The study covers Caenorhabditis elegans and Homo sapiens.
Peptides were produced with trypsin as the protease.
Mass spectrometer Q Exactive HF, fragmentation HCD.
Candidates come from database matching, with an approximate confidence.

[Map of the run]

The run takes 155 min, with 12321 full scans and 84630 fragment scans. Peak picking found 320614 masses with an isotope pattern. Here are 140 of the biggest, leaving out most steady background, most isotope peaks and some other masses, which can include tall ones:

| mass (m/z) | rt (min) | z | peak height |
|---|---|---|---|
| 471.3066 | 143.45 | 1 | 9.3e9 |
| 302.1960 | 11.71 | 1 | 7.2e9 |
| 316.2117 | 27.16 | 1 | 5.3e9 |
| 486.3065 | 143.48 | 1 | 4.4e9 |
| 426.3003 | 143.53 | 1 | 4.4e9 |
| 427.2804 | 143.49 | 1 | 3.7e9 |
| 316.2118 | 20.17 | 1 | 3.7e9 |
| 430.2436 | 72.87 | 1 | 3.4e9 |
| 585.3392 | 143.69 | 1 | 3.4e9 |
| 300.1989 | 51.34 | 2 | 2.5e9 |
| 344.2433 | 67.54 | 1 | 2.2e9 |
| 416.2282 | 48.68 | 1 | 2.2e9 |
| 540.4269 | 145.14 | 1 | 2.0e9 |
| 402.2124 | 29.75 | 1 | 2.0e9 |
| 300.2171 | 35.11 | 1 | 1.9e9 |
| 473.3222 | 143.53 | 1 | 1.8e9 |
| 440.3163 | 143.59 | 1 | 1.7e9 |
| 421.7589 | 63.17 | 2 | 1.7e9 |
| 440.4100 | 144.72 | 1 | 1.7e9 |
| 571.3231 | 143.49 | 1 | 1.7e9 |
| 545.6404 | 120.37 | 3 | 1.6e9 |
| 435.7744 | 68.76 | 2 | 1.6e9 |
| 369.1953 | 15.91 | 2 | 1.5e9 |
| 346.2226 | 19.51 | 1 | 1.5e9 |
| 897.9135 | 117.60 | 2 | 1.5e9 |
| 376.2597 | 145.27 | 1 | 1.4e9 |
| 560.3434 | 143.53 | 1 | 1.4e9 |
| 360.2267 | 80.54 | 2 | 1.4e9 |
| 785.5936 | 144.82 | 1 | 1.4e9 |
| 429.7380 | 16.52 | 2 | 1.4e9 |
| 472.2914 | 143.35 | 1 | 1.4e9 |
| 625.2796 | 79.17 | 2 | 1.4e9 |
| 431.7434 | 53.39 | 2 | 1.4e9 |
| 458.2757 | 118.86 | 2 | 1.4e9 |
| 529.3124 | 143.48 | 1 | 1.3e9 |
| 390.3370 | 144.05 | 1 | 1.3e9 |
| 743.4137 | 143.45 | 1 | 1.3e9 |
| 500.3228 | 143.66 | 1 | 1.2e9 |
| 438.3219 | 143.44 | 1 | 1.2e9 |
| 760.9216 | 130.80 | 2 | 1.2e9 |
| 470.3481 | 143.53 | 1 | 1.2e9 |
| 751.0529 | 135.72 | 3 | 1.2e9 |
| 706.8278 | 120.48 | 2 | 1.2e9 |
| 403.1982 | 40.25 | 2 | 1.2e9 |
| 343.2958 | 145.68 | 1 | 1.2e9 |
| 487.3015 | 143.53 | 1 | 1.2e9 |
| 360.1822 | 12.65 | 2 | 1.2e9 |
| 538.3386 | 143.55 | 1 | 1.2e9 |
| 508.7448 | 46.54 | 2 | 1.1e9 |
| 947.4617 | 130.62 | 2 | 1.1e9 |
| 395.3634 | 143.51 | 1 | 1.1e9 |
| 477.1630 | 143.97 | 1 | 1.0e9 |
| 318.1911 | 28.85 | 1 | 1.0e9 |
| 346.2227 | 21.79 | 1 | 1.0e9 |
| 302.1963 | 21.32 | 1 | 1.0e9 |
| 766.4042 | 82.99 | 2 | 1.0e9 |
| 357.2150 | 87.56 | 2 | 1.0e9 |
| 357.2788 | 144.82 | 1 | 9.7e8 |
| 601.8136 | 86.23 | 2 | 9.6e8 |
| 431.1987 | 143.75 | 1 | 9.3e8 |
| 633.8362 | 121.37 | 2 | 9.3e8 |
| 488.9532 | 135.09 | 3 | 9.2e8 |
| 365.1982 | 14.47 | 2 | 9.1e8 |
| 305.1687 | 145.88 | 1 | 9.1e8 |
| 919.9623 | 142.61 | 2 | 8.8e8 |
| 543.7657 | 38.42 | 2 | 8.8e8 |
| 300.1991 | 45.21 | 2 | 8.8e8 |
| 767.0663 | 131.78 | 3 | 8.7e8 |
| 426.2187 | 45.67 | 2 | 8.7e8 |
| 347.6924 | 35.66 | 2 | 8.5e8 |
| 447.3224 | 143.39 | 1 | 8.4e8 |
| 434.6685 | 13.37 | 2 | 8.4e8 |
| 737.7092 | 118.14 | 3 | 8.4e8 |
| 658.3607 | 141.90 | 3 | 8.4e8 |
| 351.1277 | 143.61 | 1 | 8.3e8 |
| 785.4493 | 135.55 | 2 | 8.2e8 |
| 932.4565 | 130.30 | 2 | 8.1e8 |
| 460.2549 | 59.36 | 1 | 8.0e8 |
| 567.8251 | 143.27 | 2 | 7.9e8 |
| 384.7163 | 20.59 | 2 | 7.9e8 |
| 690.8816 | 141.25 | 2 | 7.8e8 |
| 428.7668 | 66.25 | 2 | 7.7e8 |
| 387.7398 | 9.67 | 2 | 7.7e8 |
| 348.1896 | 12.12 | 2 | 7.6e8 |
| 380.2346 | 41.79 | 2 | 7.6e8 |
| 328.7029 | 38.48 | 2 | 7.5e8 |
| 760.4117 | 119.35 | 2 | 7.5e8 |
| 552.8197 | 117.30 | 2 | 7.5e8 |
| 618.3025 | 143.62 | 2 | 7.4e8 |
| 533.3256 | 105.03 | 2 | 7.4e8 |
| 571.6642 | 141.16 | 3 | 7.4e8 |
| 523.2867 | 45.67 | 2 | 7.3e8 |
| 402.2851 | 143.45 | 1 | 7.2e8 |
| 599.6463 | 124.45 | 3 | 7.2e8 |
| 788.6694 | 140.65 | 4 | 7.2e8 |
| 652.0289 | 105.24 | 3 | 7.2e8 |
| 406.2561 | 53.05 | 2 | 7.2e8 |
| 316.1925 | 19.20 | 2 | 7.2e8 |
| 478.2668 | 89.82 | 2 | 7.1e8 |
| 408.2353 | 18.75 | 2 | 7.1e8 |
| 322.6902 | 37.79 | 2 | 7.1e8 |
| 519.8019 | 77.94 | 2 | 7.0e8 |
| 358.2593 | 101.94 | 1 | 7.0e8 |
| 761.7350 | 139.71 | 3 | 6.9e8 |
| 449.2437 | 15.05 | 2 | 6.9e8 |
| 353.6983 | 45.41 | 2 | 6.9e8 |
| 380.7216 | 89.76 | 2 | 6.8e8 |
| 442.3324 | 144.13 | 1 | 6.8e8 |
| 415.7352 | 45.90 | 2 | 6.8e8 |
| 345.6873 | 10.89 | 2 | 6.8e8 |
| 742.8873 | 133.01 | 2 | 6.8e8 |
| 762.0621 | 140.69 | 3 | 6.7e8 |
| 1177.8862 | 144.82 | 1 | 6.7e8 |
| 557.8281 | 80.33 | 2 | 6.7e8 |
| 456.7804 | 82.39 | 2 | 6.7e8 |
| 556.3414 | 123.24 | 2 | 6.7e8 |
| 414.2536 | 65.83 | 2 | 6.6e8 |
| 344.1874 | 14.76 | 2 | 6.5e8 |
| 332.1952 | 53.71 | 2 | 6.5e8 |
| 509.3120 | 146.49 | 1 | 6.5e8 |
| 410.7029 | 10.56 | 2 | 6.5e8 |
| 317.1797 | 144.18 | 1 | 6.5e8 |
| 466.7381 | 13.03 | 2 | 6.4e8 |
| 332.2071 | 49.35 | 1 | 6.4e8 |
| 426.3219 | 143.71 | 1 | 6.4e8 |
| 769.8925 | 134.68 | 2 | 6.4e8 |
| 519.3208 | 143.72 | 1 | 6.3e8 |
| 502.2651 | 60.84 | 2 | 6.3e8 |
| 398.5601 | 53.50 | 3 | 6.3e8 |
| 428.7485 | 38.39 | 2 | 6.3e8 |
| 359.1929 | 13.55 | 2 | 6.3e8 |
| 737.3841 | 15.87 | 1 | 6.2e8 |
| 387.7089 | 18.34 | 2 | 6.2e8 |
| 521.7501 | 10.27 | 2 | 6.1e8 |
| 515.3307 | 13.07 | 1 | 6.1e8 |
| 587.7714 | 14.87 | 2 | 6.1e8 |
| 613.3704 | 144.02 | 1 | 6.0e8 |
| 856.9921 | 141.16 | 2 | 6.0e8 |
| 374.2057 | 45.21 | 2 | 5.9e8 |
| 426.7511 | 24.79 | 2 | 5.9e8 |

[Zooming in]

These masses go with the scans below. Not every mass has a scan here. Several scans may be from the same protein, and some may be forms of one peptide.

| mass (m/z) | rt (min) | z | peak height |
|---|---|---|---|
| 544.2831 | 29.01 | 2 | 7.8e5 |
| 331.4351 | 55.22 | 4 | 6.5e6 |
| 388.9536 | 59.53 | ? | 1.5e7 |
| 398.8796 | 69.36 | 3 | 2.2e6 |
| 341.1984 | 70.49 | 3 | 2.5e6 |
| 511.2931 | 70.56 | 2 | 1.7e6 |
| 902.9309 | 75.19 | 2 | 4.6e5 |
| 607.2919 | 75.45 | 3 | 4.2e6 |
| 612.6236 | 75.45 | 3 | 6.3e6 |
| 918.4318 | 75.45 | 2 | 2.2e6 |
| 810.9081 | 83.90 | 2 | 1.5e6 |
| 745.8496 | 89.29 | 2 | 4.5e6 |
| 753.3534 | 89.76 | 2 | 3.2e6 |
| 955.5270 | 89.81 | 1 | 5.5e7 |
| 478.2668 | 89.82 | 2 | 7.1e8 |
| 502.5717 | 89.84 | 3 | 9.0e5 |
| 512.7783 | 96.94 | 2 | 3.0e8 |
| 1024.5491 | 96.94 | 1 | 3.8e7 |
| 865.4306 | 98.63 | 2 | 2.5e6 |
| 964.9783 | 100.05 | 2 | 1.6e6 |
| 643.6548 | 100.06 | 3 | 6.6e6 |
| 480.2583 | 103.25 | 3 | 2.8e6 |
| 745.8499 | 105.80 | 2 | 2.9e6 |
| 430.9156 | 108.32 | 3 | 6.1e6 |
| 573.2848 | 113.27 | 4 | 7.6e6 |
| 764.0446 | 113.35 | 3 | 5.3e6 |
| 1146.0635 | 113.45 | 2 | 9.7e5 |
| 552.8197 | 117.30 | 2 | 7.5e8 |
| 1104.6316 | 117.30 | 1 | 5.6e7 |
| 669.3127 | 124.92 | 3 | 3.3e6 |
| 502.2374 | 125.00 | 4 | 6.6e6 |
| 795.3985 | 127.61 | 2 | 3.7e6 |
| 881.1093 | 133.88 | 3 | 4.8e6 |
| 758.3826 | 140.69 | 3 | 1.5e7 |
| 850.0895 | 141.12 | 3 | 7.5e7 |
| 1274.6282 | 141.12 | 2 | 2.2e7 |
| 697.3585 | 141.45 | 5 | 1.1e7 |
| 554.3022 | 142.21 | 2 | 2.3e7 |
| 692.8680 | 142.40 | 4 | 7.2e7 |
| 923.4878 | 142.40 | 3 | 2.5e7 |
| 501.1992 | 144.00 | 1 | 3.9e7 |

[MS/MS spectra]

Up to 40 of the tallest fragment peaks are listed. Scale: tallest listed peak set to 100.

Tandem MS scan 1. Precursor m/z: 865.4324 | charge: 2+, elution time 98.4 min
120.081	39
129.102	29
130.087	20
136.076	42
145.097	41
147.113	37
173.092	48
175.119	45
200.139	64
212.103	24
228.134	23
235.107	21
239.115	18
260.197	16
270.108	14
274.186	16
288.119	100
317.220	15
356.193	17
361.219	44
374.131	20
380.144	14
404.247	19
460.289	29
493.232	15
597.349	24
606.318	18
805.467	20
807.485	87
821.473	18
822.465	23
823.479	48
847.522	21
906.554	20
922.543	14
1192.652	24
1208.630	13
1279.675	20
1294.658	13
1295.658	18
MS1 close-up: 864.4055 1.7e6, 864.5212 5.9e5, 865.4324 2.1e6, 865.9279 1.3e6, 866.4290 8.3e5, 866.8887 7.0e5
Putative IDs:
#1 TADFSGNDVP(ox)LHVSVR | low
From: 32 kDa GBP (lec-2, Q20684), if the peptide is right
Identified fragments: 120.081 (immonium F), 145.097 (a2), 173.092 (b2), 175.119 (y1), 235.107 (int(FS)), 270.108 (b3-H2O), 274.186 (y2), 288.119 (b3), 361.219 (y3), 374.131 (int(SGND)), 460.289 (y4), 597.349 (y5), 805.467 (y7-H2O), 823.479 (y7), 922.543 (y8), 1208.630 (y11), 1295.658 (y12)

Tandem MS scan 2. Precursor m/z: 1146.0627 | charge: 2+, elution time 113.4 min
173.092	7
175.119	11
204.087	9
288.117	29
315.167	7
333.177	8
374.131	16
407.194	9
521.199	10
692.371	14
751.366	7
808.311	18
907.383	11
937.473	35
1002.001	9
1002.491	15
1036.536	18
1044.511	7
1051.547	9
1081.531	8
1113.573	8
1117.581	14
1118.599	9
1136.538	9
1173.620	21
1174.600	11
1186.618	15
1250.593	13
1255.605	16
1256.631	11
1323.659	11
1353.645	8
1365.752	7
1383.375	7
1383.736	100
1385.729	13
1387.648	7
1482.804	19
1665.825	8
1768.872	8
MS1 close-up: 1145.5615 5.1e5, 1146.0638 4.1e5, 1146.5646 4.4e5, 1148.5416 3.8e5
Putative IDs:
#1 TADFSGNDVPLHVSVRFDEGK isolated at M+1 | high
From: 32 kDa GBP (lec-2, Q20684)
Identified fragments: 173.092 (b2), 288.117 (b3), 315.167 (y3-H2O), 333.177 (y3), 374.131 (int(SGND)), 692.371 (y12++), 751.366 (y6), 808.311 (b8), 907.383 (b9), 937.473 (y8), 1002.001 (y18++), 1036.536 (y9), 1136.538 (precursor-H2O++), 1353.645 (b13), 1383.736 (y12), 1482.804 (y13), 1768.872 (y16)

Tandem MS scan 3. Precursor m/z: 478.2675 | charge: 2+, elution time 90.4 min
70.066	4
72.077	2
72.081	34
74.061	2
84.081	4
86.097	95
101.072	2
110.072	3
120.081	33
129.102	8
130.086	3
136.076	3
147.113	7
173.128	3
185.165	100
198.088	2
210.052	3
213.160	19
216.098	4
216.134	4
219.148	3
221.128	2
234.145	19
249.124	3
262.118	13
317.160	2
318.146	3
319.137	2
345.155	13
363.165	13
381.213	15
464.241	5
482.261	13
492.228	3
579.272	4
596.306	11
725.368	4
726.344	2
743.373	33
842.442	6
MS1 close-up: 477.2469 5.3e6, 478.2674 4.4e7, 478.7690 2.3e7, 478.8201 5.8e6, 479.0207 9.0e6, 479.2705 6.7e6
Putative IDs:
#1 LVFNTFSK | high
From: 32 kDa GBP (lec-2, Q20684)
Identified fragments: 72.081 (immonium V), 74.061 (immonium T), 84.081 (immonium K-NH3), 86.097 (immonium L/I), 120.081 (immonium F), 129.102 (y1-H2O), 130.086 (y1-NH3), 147.113 (y1), 185.165 (a2), 198.088 (int(NT-H2O)), 213.160 (b2), 216.098 (int(NT)), 216.134 (y2-H2O), 221.128 (int(TF-CO)), 234.145 (y2), 249.124 (int(TF)), 262.118 (int(FN)), 345.155 (int(FNT-H2O)), 363.165 (int(FNT)), 381.213 (y3), 482.261 (y4), 579.272 (y5-NH3), 596.306 (y5), 725.368 (y6-H2O), 726.344 (y6-NH3), 743.373 (y6), 842.442 (y7)

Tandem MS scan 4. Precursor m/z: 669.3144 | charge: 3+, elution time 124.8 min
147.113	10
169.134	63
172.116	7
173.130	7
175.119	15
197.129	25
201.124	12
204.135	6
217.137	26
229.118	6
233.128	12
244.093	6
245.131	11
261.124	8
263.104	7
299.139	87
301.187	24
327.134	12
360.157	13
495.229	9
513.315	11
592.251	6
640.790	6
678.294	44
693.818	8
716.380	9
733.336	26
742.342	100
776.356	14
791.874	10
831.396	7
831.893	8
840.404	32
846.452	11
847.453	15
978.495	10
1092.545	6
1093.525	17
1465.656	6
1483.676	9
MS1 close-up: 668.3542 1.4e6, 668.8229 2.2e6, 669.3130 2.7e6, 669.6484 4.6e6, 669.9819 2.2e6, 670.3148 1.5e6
Putative IDs:
#1 YYPVPYESGLAGEGLAPGK + a calcium ion in place of two protons (+37.947 Da) (site open) | low
From: 32 kDa GBP (lec-2, Q20684), if the peptide is right
Identified fragments: 147.113 (y1), 169.134 (int(PV-CO)), 197.129 (int(PV)), 204.135 (y2), 233.128 (int(YP-CO)), 261.124 (int(YP)), 299.139 (a2), 301.187 (y3), 327.134 (b2), 693.818 (y14++), 733.336 (y15-H2O++), 742.342 (y15++), 791.874 (y16++), 831.396 (y17-H2O++), 831.893 (y17-NH3++), 840.404 (y17++), 1465.656 (y15-H2O), 1483.676 (y15)

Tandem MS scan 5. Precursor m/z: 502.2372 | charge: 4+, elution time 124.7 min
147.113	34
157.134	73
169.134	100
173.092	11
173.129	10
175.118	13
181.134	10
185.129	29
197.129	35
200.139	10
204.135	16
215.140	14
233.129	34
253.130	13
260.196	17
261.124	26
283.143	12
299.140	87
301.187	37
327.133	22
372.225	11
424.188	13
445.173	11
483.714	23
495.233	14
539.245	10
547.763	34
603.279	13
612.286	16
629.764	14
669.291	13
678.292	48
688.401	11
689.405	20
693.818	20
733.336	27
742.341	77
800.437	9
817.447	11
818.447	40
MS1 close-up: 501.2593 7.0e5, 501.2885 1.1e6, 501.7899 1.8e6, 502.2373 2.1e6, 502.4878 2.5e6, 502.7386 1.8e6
Putative IDs:
#1 YYPVPYESGLAGEGLAPGK with a calcium ion in place of two protons (+37.947 Da); the site is not settled | fairly high
From: 32 kDa GBP (lec-2, Q20684)
Identified fragments: 147.113 (y1), 157.134 (int(LA-CO)), 169.134 (int(PV-CO)), 185.129 (int(LA)), 197.129 (int(PV)), 204.135 (y2), 233.129 (int(YP-CO)), 261.124 (int(YP)), 299.140 (a2), 301.187 (y3), 327.133 (b2), 372.225 (y4), 424.188 (b3), 539.245 (y12-NH3++), 547.763 (y12++), 603.279 (y13-H2O++), 612.286 (y13++), 693.818 (y14++), 733.336 (y15-H2O++), 742.341 (y15++)

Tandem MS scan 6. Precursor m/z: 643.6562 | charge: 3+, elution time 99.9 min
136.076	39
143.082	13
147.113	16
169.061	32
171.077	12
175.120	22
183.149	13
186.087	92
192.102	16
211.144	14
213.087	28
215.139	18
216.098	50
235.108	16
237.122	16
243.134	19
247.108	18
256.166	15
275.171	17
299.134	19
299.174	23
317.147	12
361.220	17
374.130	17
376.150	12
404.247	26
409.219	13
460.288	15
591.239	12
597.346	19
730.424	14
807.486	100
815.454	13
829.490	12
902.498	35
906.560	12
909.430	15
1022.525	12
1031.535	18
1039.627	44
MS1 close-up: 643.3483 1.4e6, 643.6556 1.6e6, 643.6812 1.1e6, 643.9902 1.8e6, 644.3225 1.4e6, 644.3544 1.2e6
Putative IDs:
#1 TNTADFSGNDVPLHVSVR | fairly high
From: 32 kDa GBP (lec-2, Q20684)
Identified fragments: 175.120 (y1), 216.098 (b2), 299.134 (b3-H2O), 299.174 (y5++), 317.147 (b3), 361.220 (y3), 374.130 (int(SGND)), 404.247 (y7++), 460.288 (y4), 597.346 (y5), 807.486 (y7), 906.560 (y8)

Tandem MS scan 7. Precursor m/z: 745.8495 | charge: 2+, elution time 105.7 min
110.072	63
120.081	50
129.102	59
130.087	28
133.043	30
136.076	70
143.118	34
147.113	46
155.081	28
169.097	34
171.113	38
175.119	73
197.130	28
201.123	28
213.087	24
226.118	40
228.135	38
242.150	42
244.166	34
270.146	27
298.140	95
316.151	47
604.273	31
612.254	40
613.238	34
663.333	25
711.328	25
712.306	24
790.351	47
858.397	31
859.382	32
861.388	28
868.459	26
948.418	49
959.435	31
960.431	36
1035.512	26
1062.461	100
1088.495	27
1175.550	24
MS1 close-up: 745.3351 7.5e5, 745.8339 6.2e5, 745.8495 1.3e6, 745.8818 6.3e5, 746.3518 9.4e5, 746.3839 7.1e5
Putative IDs:
#1 N(deam)SLINSAWGNEER | high
From: 32 kDa GBP (lec-2, Q20684)
Identified fragments: 175.119 (y1), 298.140 (b3-H2O), 316.151 (b3), 604.273 (y5), 790.351 (y6), 861.388 (y7), 948.418 (y8), 1062.461 (y9), 1175.550 (y10)

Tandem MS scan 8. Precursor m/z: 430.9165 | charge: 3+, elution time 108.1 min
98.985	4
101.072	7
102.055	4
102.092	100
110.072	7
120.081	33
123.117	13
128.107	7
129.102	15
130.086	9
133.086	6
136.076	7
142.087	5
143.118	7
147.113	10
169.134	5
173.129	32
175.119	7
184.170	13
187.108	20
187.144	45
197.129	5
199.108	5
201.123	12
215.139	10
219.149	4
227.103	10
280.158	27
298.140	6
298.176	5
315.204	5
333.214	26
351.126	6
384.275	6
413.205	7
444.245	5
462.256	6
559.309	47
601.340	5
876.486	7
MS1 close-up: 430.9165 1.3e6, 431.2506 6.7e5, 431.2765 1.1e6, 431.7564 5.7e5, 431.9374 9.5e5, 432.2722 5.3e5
Putative IDs:
#1 TLTVFGIPEK(cm)K | medium
From: 32 kDa GBP (lec-2, Q20684), if the peptide is right
Identified fragments: 102.055 (immonium E), 120.081 (immonium F), 129.102 (y1-H2O), 130.086 (y1-NH3), 147.113 (y1), 173.129 (int(TV-CO)), 187.144 (a2), 197.129 (b2-H2O), 199.108 (int(PE-CO)), 201.123 (int(TV)), 215.139 (b2), 227.103 (int(PE)), 280.158 (y4++), 298.176 (b3-H2O), 315.204 (y2-H2O), 333.214 (y2), 413.205 (int(PEK(cm))), 444.245 (y3-H2O), 462.256 (y3), 559.309 (y4), 601.340 (b6-H2O), 876.486 (y7)

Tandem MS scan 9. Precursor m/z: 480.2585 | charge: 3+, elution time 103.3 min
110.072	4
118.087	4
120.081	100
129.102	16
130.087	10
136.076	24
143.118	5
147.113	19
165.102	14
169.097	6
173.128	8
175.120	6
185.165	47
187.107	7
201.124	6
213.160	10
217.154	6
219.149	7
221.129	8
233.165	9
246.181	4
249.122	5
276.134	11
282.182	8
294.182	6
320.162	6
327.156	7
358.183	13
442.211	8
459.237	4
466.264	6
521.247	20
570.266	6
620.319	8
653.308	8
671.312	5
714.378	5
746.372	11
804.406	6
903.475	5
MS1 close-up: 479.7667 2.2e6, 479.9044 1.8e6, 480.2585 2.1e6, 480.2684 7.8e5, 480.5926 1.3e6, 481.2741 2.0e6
Putative IDs:
#1 FQIFVDQK(cm)EVK | medium
From: 32 kDa GBP (lec-2, Q20684), if the peptide is right
Identified fragments: 120.081 (immonium F), 129.102 (y1-H2O), 130.087 (y1-NH3), 147.113 (y1), 246.181 (y2), 276.134 (b2), 804.406 (y6), 903.475 (y7)

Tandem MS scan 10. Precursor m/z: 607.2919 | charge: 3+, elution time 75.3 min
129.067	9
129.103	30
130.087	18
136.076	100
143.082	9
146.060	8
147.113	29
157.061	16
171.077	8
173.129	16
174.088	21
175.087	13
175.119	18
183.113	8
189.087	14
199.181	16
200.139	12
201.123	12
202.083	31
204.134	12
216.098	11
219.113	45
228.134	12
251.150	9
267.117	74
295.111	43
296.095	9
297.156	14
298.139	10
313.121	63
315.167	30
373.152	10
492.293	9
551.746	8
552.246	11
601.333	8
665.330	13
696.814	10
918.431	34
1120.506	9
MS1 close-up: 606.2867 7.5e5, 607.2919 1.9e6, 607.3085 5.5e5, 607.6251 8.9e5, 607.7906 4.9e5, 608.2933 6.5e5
Putative IDs:
#1 NSLINSAW(ox)GNEEREGK | low
From: 32 kDa GBP (lec-2, Q20684), if the peptide is right
Identified fragments: 129.103 (y1-H2O), 130.087 (y1-NH3), 147.113 (y1), 174.088 (a2), 202.083 (b2), 204.134 (y2), 297.156 (b3-H2O), 298.139 (b3-NH3), 315.167 (b3), 551.746 (y9-H2O++), 552.246 (y9-NH3++), 696.814 (y12++), 918.431 (y8), 1120.506 (y9)

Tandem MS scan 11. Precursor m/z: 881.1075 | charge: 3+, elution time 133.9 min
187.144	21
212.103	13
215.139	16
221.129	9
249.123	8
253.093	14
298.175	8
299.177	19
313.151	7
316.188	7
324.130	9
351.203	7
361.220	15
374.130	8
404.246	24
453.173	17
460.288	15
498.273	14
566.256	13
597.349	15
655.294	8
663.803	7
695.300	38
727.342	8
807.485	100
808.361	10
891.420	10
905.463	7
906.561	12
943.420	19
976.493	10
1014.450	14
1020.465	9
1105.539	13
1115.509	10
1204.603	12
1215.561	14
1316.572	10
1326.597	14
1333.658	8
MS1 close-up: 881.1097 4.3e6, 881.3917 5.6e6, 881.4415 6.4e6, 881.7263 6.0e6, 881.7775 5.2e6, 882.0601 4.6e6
Relative to scan 6, the neutral mass is about 712.35 Da heavier. Shared peaks include that scan's y3, y4, y5, y5++, y7, y7++ and y8.
Putative IDs:
#1 FTVN(deam)LHTNTADFSGNDVPLHVSVR | low
#2 FTVNLHTN(deam)TADFSGNDVPLHVSVR | very low
From: 32 kDa GBP (lec-2, Q20684), if the peptide is right
Identified fragments (best match): 221.129 (a2), 249.123 (b2), 299.177 (y5++), 361.220 (y3), 374.130 (int(SGND)), 404.246 (y7++), 460.288 (y4), 597.349 (y5), 807.485 (y7), 906.561 (y8), 1215.561 (b11)

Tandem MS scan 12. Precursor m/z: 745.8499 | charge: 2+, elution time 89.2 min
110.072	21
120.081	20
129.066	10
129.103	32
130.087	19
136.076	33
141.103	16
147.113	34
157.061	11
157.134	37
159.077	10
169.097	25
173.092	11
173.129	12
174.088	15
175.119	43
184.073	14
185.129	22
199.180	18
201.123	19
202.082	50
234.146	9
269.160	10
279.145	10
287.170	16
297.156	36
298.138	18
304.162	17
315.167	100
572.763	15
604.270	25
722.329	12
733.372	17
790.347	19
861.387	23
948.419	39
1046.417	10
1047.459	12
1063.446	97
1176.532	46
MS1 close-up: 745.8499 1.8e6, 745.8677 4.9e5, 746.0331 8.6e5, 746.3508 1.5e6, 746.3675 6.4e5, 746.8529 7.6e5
Same precursor as scan 7, but 17 min earlier. A modification may sit on another residue here, which would move the fragments between the two sites. Recurring here: scan 7's y1, y5, y6, y7 and y8.
Putative IDs:
#1 NSLIN(deam)SAWGNEER | high
From: 32 kDa GBP (lec-2, Q20684)
Identified fragments: 159.077 (int(SA)), 173.129 (int(SL-CO)), 174.088 (a2), 175.119 (y1), 184.073 (b2-H2O), 201.123 (int(SL)), 202.082 (b2), 287.170 (a3), 297.156 (b3-H2O), 298.138 (b3-NH3), 304.162 (y2), 315.167 (b3), 604.270 (y5), 790.347 (y6), 861.387 (y7), 948.419 (y8), 1046.417 (y9-NH3), 1063.446 (y9), 1176.532 (y10)

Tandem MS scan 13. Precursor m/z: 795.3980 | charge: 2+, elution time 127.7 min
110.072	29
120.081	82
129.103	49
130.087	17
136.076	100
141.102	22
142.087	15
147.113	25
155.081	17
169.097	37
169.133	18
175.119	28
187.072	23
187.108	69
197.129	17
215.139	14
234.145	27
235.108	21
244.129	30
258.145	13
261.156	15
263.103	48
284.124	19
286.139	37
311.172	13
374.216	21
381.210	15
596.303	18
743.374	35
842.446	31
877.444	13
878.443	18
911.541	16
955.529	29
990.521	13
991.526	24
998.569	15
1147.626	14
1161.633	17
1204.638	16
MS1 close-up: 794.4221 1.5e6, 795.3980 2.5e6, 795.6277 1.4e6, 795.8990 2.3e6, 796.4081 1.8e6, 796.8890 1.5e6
Compared with scan 3, the neutral mass is about 634.26 Da heavier. Recurring here: scan 3's y1, y2, y3, y5, y6 and y7.
Putative IDs:
#1 FDEGK(cm)LVFNTFSK | medium
From: 32 kDa GBP (lec-2, Q20684), if the peptide is right
Identified fragments: 120.081 (immonium F), 129.103 (y1-H2O), 130.087 (y1-NH3), 147.113 (y1), 234.145 (y2), 235.108 (a2), 263.103 (b2), 381.210 (y3), 596.303 (y5), 743.374 (y6), 842.446 (y7), 955.529 (y8)

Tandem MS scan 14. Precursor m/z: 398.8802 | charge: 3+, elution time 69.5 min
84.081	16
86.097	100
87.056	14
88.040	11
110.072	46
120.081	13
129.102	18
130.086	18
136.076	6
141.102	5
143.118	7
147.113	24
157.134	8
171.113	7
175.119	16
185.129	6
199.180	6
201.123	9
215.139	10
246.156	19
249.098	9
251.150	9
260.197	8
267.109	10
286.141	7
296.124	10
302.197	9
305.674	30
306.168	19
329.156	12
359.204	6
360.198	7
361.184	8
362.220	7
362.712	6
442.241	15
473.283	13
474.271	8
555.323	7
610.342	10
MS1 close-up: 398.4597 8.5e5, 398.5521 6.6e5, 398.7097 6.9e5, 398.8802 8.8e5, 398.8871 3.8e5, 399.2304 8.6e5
Putative IDs:
#1 N(deam)GDIALHLNAR | high
From: 32 kDa GBP (lec-2, Q20684)
Identified fragments: 86.097 (immonium L/I), 87.056 (immonium N), 88.040 (a1), 110.072 (immonium H), 157.134 (int(IA-CO)), 175.119 (y1), 185.129 (int(IA)), 246.156 (y2), 251.150 (int(LH)), 286.141 (int(GDI)), 305.674 (y5++), 360.198 (y3), 362.220 (y6++), 473.283 (y4), 610.342 (y5)

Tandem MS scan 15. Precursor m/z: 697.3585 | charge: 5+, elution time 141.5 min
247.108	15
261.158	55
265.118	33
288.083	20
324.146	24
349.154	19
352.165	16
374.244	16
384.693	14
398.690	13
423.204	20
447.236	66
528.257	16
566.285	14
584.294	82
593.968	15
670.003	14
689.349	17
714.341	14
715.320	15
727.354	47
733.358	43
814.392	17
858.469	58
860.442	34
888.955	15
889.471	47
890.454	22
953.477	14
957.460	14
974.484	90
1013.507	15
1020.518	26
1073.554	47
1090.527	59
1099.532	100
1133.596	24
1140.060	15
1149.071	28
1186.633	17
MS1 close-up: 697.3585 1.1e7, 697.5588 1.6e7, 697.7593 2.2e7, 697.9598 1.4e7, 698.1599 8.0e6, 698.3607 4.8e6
Putative IDs:
#1 EYEHRVPLSSITHFTIDGDVLVNYIHWGGK | fairly high
From: 32 kDa GBP (lec-2, Q20684)
Identified fragments: 261.158 (y3), 265.118 (a2), 288.083 (int(DGD)), 324.146 (int(HW)), 349.154 (b5-H2O++), 398.690 (b6-H2O++), 447.236 (y4), 528.257 (int(NYIH)), 566.285 (b14+++), 584.294 (y5), 715.320 (b5), 733.358 (b19+++), 814.392 (b6), 860.442 (y7), 890.454 (y24+++), 957.460 (y8-NH3), 974.484 (y8), 1013.507 (b17++), 1073.554 (y9), 1090.527 (b19-H2O++), 1099.532 (b19++), 1140.060 (b20-H2O++), 1149.071 (b20++), 1186.633 (y10)

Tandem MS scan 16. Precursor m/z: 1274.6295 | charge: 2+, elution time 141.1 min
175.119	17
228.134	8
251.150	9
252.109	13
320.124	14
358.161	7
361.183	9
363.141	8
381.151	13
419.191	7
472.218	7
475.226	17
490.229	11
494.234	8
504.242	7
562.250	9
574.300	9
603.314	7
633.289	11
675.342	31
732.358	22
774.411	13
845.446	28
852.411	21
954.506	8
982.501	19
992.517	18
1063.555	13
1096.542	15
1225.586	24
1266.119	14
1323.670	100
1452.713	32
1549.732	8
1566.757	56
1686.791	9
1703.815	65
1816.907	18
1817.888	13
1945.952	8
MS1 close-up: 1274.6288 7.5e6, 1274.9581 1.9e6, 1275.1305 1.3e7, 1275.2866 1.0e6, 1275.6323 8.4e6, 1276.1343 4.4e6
Putative IDs:
#1 AVGFDLEIHNEPYAFAVTVNGER | high
From: 32 kDa GBP (lec-2, Q20684)
Identified fragments: 175.119 (y1), 228.134 (b3), 251.150 (int(IH)), 252.109 (int(HN)), 320.124 (int(GFD)), 358.161 (int(DLE)), 361.183 (y3), 363.141 (int(HNE-H2O)), 381.151 (int(HNE)), 419.191 (int(VGFD)), 472.218 (b5-H2O), 475.226 (y4), 490.229 (b5), 494.234 (int(EIHN)), 574.300 (y5), 603.314 (b6), 675.342 (y6), 732.358 (b7), 774.411 (y7), 845.446 (b8), 852.411 (b15++), 954.506 (a9), 982.501 (b9), 992.517 (y9), 1063.555 (y10), 1096.542 (b10), 1225.586 (b11), 1266.119 (precursor-NH3++), 1323.670 (y12), 1452.713 (y13), 1549.732 (y14-NH3), 1566.757 (y14), 1686.791 (b15-NH3), 1703.815 (b15), 1816.907 (y16), 1945.952 (y17)

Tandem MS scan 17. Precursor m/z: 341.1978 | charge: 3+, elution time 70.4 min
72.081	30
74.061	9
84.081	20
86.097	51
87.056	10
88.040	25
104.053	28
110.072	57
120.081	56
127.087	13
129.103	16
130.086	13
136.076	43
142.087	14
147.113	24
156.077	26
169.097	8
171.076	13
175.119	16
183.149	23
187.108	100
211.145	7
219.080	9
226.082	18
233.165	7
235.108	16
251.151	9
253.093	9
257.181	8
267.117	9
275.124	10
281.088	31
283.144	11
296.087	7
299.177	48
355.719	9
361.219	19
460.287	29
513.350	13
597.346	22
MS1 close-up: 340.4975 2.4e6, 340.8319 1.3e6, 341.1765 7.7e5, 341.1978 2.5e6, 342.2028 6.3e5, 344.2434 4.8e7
Against scan 6, this peptide measures about 907.38 Da lighter. The peaks in common include scan 6's y1, y3, y4, y5 and y5++.
Putative IDs:
#1 DVPLHVSVR | high
From: 32 kDa GBP (lec-2, Q20684)
Identified fragments: 72.081 (immonium V), 86.097 (immonium L/I), 88.040 (a1), 110.072 (immonium H), 175.119 (y1), 183.149 (int(PL-CO)), 187.108 (a2), 211.145 (int(PL)), 251.151 (int(LH)), 299.177 (y5++), 355.719 (y6++), 361.219 (y3), 460.287 (y4), 597.346 (y5)

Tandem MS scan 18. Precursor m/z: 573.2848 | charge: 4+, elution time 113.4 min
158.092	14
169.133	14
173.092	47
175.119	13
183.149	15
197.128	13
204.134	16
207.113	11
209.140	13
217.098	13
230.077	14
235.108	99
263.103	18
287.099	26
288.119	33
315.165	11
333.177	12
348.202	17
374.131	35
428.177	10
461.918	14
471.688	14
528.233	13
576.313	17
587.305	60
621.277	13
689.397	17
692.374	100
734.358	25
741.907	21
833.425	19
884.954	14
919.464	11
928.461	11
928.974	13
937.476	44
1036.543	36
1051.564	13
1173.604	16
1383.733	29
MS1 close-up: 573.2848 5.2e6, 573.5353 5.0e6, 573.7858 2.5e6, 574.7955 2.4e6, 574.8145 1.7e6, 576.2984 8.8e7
Putative IDs:
#1 TADFSGNDVPLHVSVRFDEGK | high
From: 32 kDa GBP (lec-2, Q20684)
Identified fragments: 169.133 (int(VP-CO)), 173.092 (b2), 197.128 (int(VP)), 204.134 (y2), 207.113 (int(FS-CO)), 217.098 (int(FS-H2O)), 230.077 (int(ND)), 235.108 (int(FS)), 263.103 (int(DF)), 287.099 (int(GND)), 288.119 (b3), 315.165 (y3-H2O), 333.177 (y3), 348.202 (int(PLH)), 374.131 (int(SGND)), 461.918 (y12+++), 587.305 (y10++), 692.374 (y12++), 741.907 (y13++), 884.954 (y16++), 919.464 (y8-H2O), 928.461 (y17++), 937.476 (y8), 1036.543 (y9), 1173.604 (y10), 1383.733 (y12)
Probable co-eluting peptide: LPEHVIPVVIEESEK/3 at m/z 573.32, with 576.313 (b5), 621.277 (y5), 689.397 (b6), 734.358 (y6), 833.425 (y7)

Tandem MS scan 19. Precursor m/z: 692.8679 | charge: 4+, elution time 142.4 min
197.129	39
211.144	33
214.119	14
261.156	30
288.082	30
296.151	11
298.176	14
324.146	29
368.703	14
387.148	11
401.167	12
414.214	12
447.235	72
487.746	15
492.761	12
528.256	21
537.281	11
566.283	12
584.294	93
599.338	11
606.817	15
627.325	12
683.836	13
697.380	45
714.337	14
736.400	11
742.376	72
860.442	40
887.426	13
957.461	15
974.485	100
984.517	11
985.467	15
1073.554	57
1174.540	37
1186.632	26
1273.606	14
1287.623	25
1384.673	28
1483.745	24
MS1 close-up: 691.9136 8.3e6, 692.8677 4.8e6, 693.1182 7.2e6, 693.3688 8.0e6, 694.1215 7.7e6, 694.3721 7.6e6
Compared with scan 15, this peptide measures about 714.31 Da lighter. Recurring here: that scan's y3, y4, y5, y7, y8, y9 and y10. Shifted by that mass, divided by the ion's charge: that scan's b19++ to 742.376 (b14++ here).
Putative IDs:
#1 VPLSSITHFTIDGDVLVNYIHWGGK | fairly high
From: 32 kDa GBP (lec-2, Q20684)
Identified fragments: 197.129 (b2), 211.144 (int(PL)), 214.119 (int(VN)), 261.156 (y3), 288.082 (int(DGD)), 296.151 (int(HW-CO)), 298.176 (int(PLS)), 324.146 (int(HW)), 387.148 (int(DGDV)), 401.167 (int(IDGD)), 414.214 (int(YIH)), 447.235 (y4), 487.746 (y8++), 528.256 (int(NYIH)), 537.281 (y9++), 584.294 (y5), 599.338 (int(PLSSIT)), 697.380 (y6), 742.376 (b14++), 860.442 (y7), 957.461 (y8-NH3), 974.485 (y8), 1073.554 (y9), 1186.632 (y10), 1483.745 (b14)

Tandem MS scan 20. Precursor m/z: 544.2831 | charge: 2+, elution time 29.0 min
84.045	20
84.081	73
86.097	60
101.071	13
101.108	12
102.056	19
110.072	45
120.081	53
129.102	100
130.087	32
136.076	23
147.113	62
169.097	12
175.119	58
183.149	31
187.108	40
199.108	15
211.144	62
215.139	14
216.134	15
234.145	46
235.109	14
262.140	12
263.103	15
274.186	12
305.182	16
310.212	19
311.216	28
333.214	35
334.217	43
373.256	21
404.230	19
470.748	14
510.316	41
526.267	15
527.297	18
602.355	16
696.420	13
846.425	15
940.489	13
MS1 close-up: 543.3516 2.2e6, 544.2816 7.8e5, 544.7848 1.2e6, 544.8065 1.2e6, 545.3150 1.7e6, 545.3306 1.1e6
Putative IDs:
#1 FDEK(cm)HVVR | medium
From: 32 kDa GBP (lec-2, Q20684), if the peptide is right
Identified fragments: 84.045 (immonium E-H2O), 102.056 (immonium E), 110.072 (immonium H), 120.081 (immonium F), 175.119 (y1), 235.109 (a2), 263.103 (b2), 274.186 (y2), 373.256 (y3), 404.230 (y6-H2O++), 470.748 (y7++), 510.316 (y4), 696.420 (y5), 940.489 (y7)

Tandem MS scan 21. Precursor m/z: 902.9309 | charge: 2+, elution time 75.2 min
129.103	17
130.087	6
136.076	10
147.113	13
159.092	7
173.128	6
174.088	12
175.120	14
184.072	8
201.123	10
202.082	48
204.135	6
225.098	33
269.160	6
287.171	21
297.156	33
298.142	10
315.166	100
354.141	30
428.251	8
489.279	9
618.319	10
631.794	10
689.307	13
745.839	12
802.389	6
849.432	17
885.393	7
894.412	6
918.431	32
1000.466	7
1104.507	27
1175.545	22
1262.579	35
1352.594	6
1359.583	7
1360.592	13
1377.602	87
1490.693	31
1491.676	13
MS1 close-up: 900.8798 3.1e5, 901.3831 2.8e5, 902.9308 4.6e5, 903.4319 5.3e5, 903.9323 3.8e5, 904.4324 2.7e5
Against scan 12, the neutral mass is about 314.16 Da heavier. Shared peaks include that scan's b2 and b3. Shifted by that mass: that scan's y1 to 489.279 (y4 here), y2 to 618.319 (y5 here), y5 to 918.431 (y8 here), y6 to 1104.507 (y9 here), y7 to 1175.545 (y10 here).
Putative IDs:
#1 NSLIN(deam)SAWGNEEREGK | high
From: 32 kDa GBP (lec-2, Q20684)
Identified fragments: 129.103 (y1-H2O), 130.087 (y1-NH3), 147.113 (y1), 159.092 (immonium W), 173.128 (int(SL-CO)), 174.088 (a2), 184.072 (b2-H2O), 201.123 (int(SL)), 202.082 (b2), 204.135 (y2), 287.171 (a3), 297.156 (b3-H2O), 298.142 (b3-NH3), 315.166 (b3), 428.251 (b4), 489.279 (y4), 618.319 (y5), 631.794 (y11++), 689.307 (y12++), 802.389 (y14++), 894.412 (precursor-NH3++), 918.431 (y8), 1104.507 (y9), 1175.545 (y10), 1262.579 (y11), 1359.583 (y12-H2O), 1377.602 (y12), 1490.693 (y13)

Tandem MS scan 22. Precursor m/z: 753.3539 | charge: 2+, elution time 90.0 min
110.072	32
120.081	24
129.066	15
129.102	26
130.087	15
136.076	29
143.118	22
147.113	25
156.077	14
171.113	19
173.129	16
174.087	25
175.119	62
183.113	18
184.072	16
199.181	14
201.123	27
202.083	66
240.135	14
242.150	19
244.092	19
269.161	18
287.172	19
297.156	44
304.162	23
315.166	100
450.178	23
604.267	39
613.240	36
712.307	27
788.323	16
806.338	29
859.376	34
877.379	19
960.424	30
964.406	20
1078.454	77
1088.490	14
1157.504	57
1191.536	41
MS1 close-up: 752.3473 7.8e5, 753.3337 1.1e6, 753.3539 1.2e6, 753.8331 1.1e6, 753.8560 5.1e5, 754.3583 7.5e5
Relative to scan 12, the neutral mass is about 15.01 Da heavier. Recurring here: scan 12's b2, b3, y1, y2 and y5. Moved by the same mass: scan 12's y9 to 1078.454, y10 to 1191.536.
Putative IDs:
#1 NSLINSAW(ox)GNEER | fairly high
From: 32 kDa GBP (lec-2, Q20684)
Identified fragments: 173.129 (int(SL-CO)), 174.087 (a2), 175.119 (y1), 183.113 (int(SL-H2O)), 184.072 (b2-H2O), 201.123 (int(SL)), 202.083 (b2), 244.092 (int(NE)), 287.172 (a3), 297.156 (b3-H2O), 304.162 (y2), 315.166 (b3), 604.267 (y5), 788.323 (y6-H2O), 806.338 (y6), 859.376 (y7-H2O), 877.379 (y7), 964.406 (y8), 1078.454 (y9), 1191.536 (y10)

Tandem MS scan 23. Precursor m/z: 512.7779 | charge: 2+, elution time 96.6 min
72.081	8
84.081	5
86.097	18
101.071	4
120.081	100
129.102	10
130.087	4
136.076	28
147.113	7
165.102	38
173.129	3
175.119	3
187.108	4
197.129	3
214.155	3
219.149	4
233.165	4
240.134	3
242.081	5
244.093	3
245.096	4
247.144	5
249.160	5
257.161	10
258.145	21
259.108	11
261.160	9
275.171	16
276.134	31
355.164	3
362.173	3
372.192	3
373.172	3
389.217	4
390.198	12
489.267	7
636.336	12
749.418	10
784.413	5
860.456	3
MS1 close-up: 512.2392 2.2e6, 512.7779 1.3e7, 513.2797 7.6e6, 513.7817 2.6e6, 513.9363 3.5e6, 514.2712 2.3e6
Putative IDs:
#1 FQIFVDQK | high
From: 32 kDa GBP (lec-2, Q20684)
Identified fragments: 72.081 (immonium V), 84.081 (immonium K-NH3), 86.097 (immonium L/I), 101.071 (immonium Q), 120.081 (immonium F), 129.102 (y1-H2O), 130.087 (y1-NH3), 147.113 (y1), 219.149 (int(FV-CO)), 233.165 (int(IF-CO)), 244.093 (int(DQ)), 247.144 (int(FV)), 257.161 (y2-H2O), 258.145 (y2-NH3), 259.108 (b2-NH3), 261.160 (int(IF)), 275.171 (y2), 276.134 (b2), 362.173 (int(FVD)), 372.192 (b3-NH3), 373.172 (y3-NH3), 389.217 (b3), 390.198 (y3), 489.267 (y4), 636.336 (y5), 749.418 (y6), 860.456 (y7-NH3)

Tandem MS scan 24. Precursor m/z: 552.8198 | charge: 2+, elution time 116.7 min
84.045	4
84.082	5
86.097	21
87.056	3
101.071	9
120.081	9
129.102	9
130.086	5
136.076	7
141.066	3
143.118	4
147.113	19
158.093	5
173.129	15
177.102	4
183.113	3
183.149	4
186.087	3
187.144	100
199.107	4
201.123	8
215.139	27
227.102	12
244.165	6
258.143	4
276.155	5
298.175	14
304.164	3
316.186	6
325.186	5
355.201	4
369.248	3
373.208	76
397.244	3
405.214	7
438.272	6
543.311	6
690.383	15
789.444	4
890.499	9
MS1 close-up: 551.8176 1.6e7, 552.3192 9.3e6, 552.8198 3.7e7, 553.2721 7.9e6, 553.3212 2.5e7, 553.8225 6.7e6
Putative IDs:
#1 TLTVFGIPEK | high
From: 32 kDa GBP (lec-2, Q20684)
Identified fragments: 84.045 (immonium E-H2O), 84.082 (immonium K-NH3), 86.097 (immonium L/I), 120.081 (immonium F), 129.102 (y1-H2O), 130.086 (y1-NH3), 147.113 (y1), 173.129 (int(TV-CO)), 183.113 (int(TV-H2O)), 187.144 (a2), 199.107 (int(PE-CO)), 201.123 (int(TV)), 215.139 (b2), 227.102 (int(PE)), 258.143 (y2-H2O), 276.155 (y2), 298.175 (b3-H2O), 304.164 (int(VFG)), 316.186 (b3), 355.201 (y3-H2O), 373.208 (y3), 397.244 (b4-H2O), 405.214 (int(TVFG)), 543.311 (y5), 690.383 (y6), 789.444 (y7), 890.499 (y8)

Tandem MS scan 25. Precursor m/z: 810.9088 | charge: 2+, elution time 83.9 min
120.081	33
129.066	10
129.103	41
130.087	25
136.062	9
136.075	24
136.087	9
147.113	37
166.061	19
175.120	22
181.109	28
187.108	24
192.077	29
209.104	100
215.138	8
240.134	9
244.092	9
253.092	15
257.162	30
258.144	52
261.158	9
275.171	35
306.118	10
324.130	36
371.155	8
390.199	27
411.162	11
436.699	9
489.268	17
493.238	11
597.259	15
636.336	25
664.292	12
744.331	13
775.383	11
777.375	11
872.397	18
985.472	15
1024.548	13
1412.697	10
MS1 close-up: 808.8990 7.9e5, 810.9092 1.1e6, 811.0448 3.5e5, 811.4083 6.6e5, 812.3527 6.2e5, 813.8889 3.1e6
Relative to scan 23, this peptide measures about 596.26 Da heavier. Shared peaks include that scan's y1, y2, y3, y4 and y5. Shifted by that mass: scan 23's b2 to 872.397 (b7 here), b3 to 985.472 (b8 here).
Putative IDs:
#1 AHDSK(cm)FQIFVDQK | medium
From: 32 kDa GBP (lec-2, Q20684), if the peptide is right
Identified fragments: 120.081 (immonium F), 129.103 (y1-H2O), 130.087 (y1-NH3), 147.113 (y1), 181.109 (a2), 209.104 (b2), 244.092 (int(DQ)), 253.092 (int(HD)), 257.162 (y2-H2O), 258.144 (y2-NH3), 261.158 (int(IF)), 275.171 (y2), 306.118 (b3-H2O), 324.130 (b3), 390.199 (y3), 411.162 (b4), 436.699 (b7++), 489.268 (y4), 493.238 (b8++), 597.259 (b5), 636.336 (y5), 744.331 (b6), 775.383 (y12++), 872.397 (b7), 985.472 (b8), 1024.548 (y8), 1412.697 (y11)

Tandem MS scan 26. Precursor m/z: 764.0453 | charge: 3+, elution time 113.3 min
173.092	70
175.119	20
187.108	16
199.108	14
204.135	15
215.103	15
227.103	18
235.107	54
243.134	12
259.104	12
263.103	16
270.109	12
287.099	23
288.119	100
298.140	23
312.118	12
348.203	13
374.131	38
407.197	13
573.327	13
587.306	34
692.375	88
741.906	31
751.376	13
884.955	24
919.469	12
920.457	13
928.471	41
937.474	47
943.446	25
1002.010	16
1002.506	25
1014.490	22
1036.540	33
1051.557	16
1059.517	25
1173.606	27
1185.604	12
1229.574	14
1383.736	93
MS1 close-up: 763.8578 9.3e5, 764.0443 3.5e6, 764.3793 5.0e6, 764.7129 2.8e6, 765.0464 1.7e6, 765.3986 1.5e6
Same neutral mass as scan 18, in a different charge state and at about the same time. The peaks in common include that scan's y9, y10, y10++, y12, y12++, y13++, y16++ and y17++.
Putative IDs:
#1 TADFSGNDVPLHVSVRFDEGK | high
From: 32 kDa GBP (lec-2, Q20684)
Identified fragments: 173.092 (b2), 187.108 (y2-NH3), 204.135 (y2), 215.103 (int(DV)), 235.107 (int(FS)), 259.104 (int(SGN)), 263.103 (int(DF)), 270.109 (b3-H2O), 287.099 (int(GND)), 288.119 (b3), 298.140 (y5++), 348.203 (int(PLH)), 374.131 (int(SGND)), 587.306 (y10++), 692.375 (y12++), 741.906 (y13++), 751.376 (y6), 884.955 (y16++), 919.469 (y8-H2O), 920.457 (y8-NH3), 928.471 (y17++), 937.474 (y8), 1002.010 (y18++), 1002.506 (y18++ M+1), 1036.540 (y9), 1059.517 (y19++), 1173.606 (y10), 1383.736 (y12)

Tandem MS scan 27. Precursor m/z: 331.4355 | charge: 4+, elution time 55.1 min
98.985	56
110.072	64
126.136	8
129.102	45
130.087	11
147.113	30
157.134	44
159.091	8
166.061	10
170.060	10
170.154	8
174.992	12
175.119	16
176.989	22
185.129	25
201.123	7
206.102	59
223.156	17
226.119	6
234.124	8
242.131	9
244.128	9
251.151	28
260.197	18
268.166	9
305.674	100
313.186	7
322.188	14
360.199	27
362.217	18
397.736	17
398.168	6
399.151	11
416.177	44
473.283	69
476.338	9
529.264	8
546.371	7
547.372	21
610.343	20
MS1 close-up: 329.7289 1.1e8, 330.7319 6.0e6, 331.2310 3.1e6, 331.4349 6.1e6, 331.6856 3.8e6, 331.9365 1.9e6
Compared with scan 14, the neutral mass is about 128.09 Da heavier. The peaks in common include scan 14's y1, y3, y4, y5, y5++ and y6++.
Putative IDs:
#1 KN(deam)GDIALHLNAR | fairly high
From: 32 kDa GBP (lec-2, Q20684)
Identified fragments: 110.072 (immonium H), 157.134 (int(IA-CO)), 175.119 (y1), 185.129 (int(IA)), 223.156 (int(LH-CO)), 226.119 (b2-H2O), 244.128 (b2), 251.151 (int(LH)), 305.674 (y5++), 322.188 (int(ALH)), 360.199 (y3), 362.217 (y6++), 397.736 (y7++), 398.168 (b4-H2O), 399.151 (b4-NH3), 416.177 (b4), 473.283 (y4), 529.264 (b5), 610.343 (y5)

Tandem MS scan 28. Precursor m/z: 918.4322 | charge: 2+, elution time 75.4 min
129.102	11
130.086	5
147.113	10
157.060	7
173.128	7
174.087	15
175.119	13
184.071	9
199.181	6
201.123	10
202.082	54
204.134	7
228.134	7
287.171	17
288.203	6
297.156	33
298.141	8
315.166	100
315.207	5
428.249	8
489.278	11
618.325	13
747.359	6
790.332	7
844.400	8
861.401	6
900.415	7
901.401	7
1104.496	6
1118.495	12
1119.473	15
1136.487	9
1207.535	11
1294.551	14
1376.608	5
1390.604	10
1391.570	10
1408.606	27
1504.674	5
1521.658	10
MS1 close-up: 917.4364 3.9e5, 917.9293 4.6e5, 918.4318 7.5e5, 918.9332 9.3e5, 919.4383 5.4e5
Compared with scan 21, this peptide measures about 31.00 Da heavier. Shared peaks include scan 21's b2, b3, b4, y1, y2, y4 and y5. Shifted by that mass: that scan's y12 to 1408.606.
Putative IDs:
#1 NSLINSAW(diox)GNEEREGK | fairly high
From: 32 kDa GBP (lec-2, Q20684)
Identified fragments: 129.102 (y1-H2O), 130.086 (y1-NH3), 147.113 (y1), 173.128 (int(SL-CO)), 174.087 (a2), 184.071 (b2-H2O), 201.123 (int(SL)), 202.082 (b2), 204.134 (y2), 228.134 (int(IN)), 287.171 (a3), 297.156 (b3-H2O), 298.141 (b3-NH3), 315.166 (b3), 428.249 (b4), 489.278 (y4), 618.325 (y5), 747.359 (y6), 861.401 (y7), 900.415 (b8-H2O), 901.401 (b8-NH3), 1118.495 (y9-H2O), 1119.473 (y9-NH3), 1136.487 (y9), 1207.535 (y10), 1294.551 (y11), 1390.604 (y12-H2O), 1391.570 (y12-NH3), 1408.606 (y12), 1504.674 (y13-NH3)

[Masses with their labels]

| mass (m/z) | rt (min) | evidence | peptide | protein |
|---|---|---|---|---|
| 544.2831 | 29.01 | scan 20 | FDEK(cm)HVVR (uncertain) | lec-2, if the peptide is right |
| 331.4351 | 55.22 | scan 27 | KN(deam)GDIALHLNAR | lec-2 |
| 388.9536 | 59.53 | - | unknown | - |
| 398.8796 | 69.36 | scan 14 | N(deam)GDIALHLNAR | lec-2 |
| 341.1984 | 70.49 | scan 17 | DVPLHVSVR | lec-2 |
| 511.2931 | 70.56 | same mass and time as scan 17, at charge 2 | DVPLHVSVR | lec-2 |
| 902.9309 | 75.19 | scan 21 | NSLIN(deam)SAWGNEEREGK | lec-2 |
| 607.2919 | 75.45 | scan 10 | NSLINSAW(ox)GNEEREGK (only a guess) | lec-2, if the peptide is right |
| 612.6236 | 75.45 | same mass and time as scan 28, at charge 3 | NSLINSAW(diox)GNEEREGK | lec-2 |
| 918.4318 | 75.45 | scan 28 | NSLINSAW(diox)GNEEREGK | lec-2 |
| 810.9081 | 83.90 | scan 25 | AHDSK(cm)FQIFVDQK (uncertain) | lec-2, if the peptide is right |
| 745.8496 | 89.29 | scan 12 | NSLIN(deam)SAWGNEER | lec-2 |
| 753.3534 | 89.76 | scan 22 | NSLINSAW(ox)GNEER | lec-2 |
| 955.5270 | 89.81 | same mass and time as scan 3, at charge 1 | LVFNTFSK | lec-2 |
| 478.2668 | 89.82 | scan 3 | LVFNTFSK | lec-2 |
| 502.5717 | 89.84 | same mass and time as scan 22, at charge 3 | NSLINSAW(ox)GNEER | lec-2 |
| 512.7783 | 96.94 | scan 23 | FQIFVDQK | lec-2 |
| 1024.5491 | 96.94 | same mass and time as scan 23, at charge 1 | FQIFVDQK | lec-2 |
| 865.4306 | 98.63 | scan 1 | TADFSGNDVP(ox)LHVSVR (only a guess) | lec-2, if the peptide is right |
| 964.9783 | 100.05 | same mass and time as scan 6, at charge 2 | TNTADFSGNDVPLHVSVR | lec-2 |
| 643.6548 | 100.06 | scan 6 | TNTADFSGNDVPLHVSVR | lec-2 |
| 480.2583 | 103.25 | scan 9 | FQIFVDQK(cm)EVK (uncertain) | lec-2, if the peptide is right |
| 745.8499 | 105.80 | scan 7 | N(deam)SLINSAWGNEER | lec-2 |
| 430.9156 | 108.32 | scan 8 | TLTVFGIPEK(cm)K (uncertain) | lec-2, if the peptide is right |
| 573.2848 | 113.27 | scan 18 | TADFSGNDVPLHVSVRFDEGK | lec-2 |
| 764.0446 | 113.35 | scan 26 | TADFSGNDVPLHVSVRFDEGK | lec-2 |
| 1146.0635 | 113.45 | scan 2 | TADFSGNDVPLHVSVRFDEGK isolated at M+1 | lec-2 |
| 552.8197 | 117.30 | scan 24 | TLTVFGIPEK | lec-2 |
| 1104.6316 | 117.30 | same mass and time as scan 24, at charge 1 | TLTVFGIPEK | lec-2 |
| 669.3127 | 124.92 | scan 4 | YYPVPYESGLAGEGLAPGK, carrying a calcium ion in place of two protons (+37.947 Da) at an undetermined site (only a guess) | lec-2, if the peptide is right |
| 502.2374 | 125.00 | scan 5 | YYPVPYESGLAGEGLAPGK + a calcium ion in place of two protons (+37.947 Da) (site open) | lec-2 |
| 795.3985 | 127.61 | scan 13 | FDEGK(cm)LVFNTFSK (uncertain) | lec-2, if the peptide is right |
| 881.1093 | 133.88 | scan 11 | FTVN(deam)LHTNTADFSGNDVPLHVSVR (uncertain) | lec-2, if the peptide is right |
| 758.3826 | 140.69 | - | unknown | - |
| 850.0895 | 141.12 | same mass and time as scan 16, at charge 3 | AVGFDLEIHNEPYAFAVTVNGER | lec-2 |
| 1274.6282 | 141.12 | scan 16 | AVGFDLEIHNEPYAFAVTVNGER | lec-2 |
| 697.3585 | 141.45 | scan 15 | EYEHRVPLSSITHFTIDGDVLVNYIHWGGK | lec-2 |
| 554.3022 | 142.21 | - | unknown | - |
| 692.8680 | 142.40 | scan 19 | VPLSSITHFTIDGDVLVNYIHWGGK | lec-2 |
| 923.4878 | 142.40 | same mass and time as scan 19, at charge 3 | VPLSSITHFTIDGDVLVNYIHWGGK | lec-2 |
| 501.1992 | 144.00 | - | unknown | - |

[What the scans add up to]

- Scans 2, 3, 5, 6, 7, 12, 14, 15, 16, 17, 18, 19, 21, 22, 23, 24, 26, 27 and 28: 14 peptides of 32 kDa GBP (lec-2, Q20684). These scans cover residues 1011-1041, 1071-1078, 1082-1140, 1152-1163, 1172-1187 and 1193-1215 of its 1245 residues. Scans 1, 4, 8, 9, 10, 11, 13, 20 and 25 may belong here too.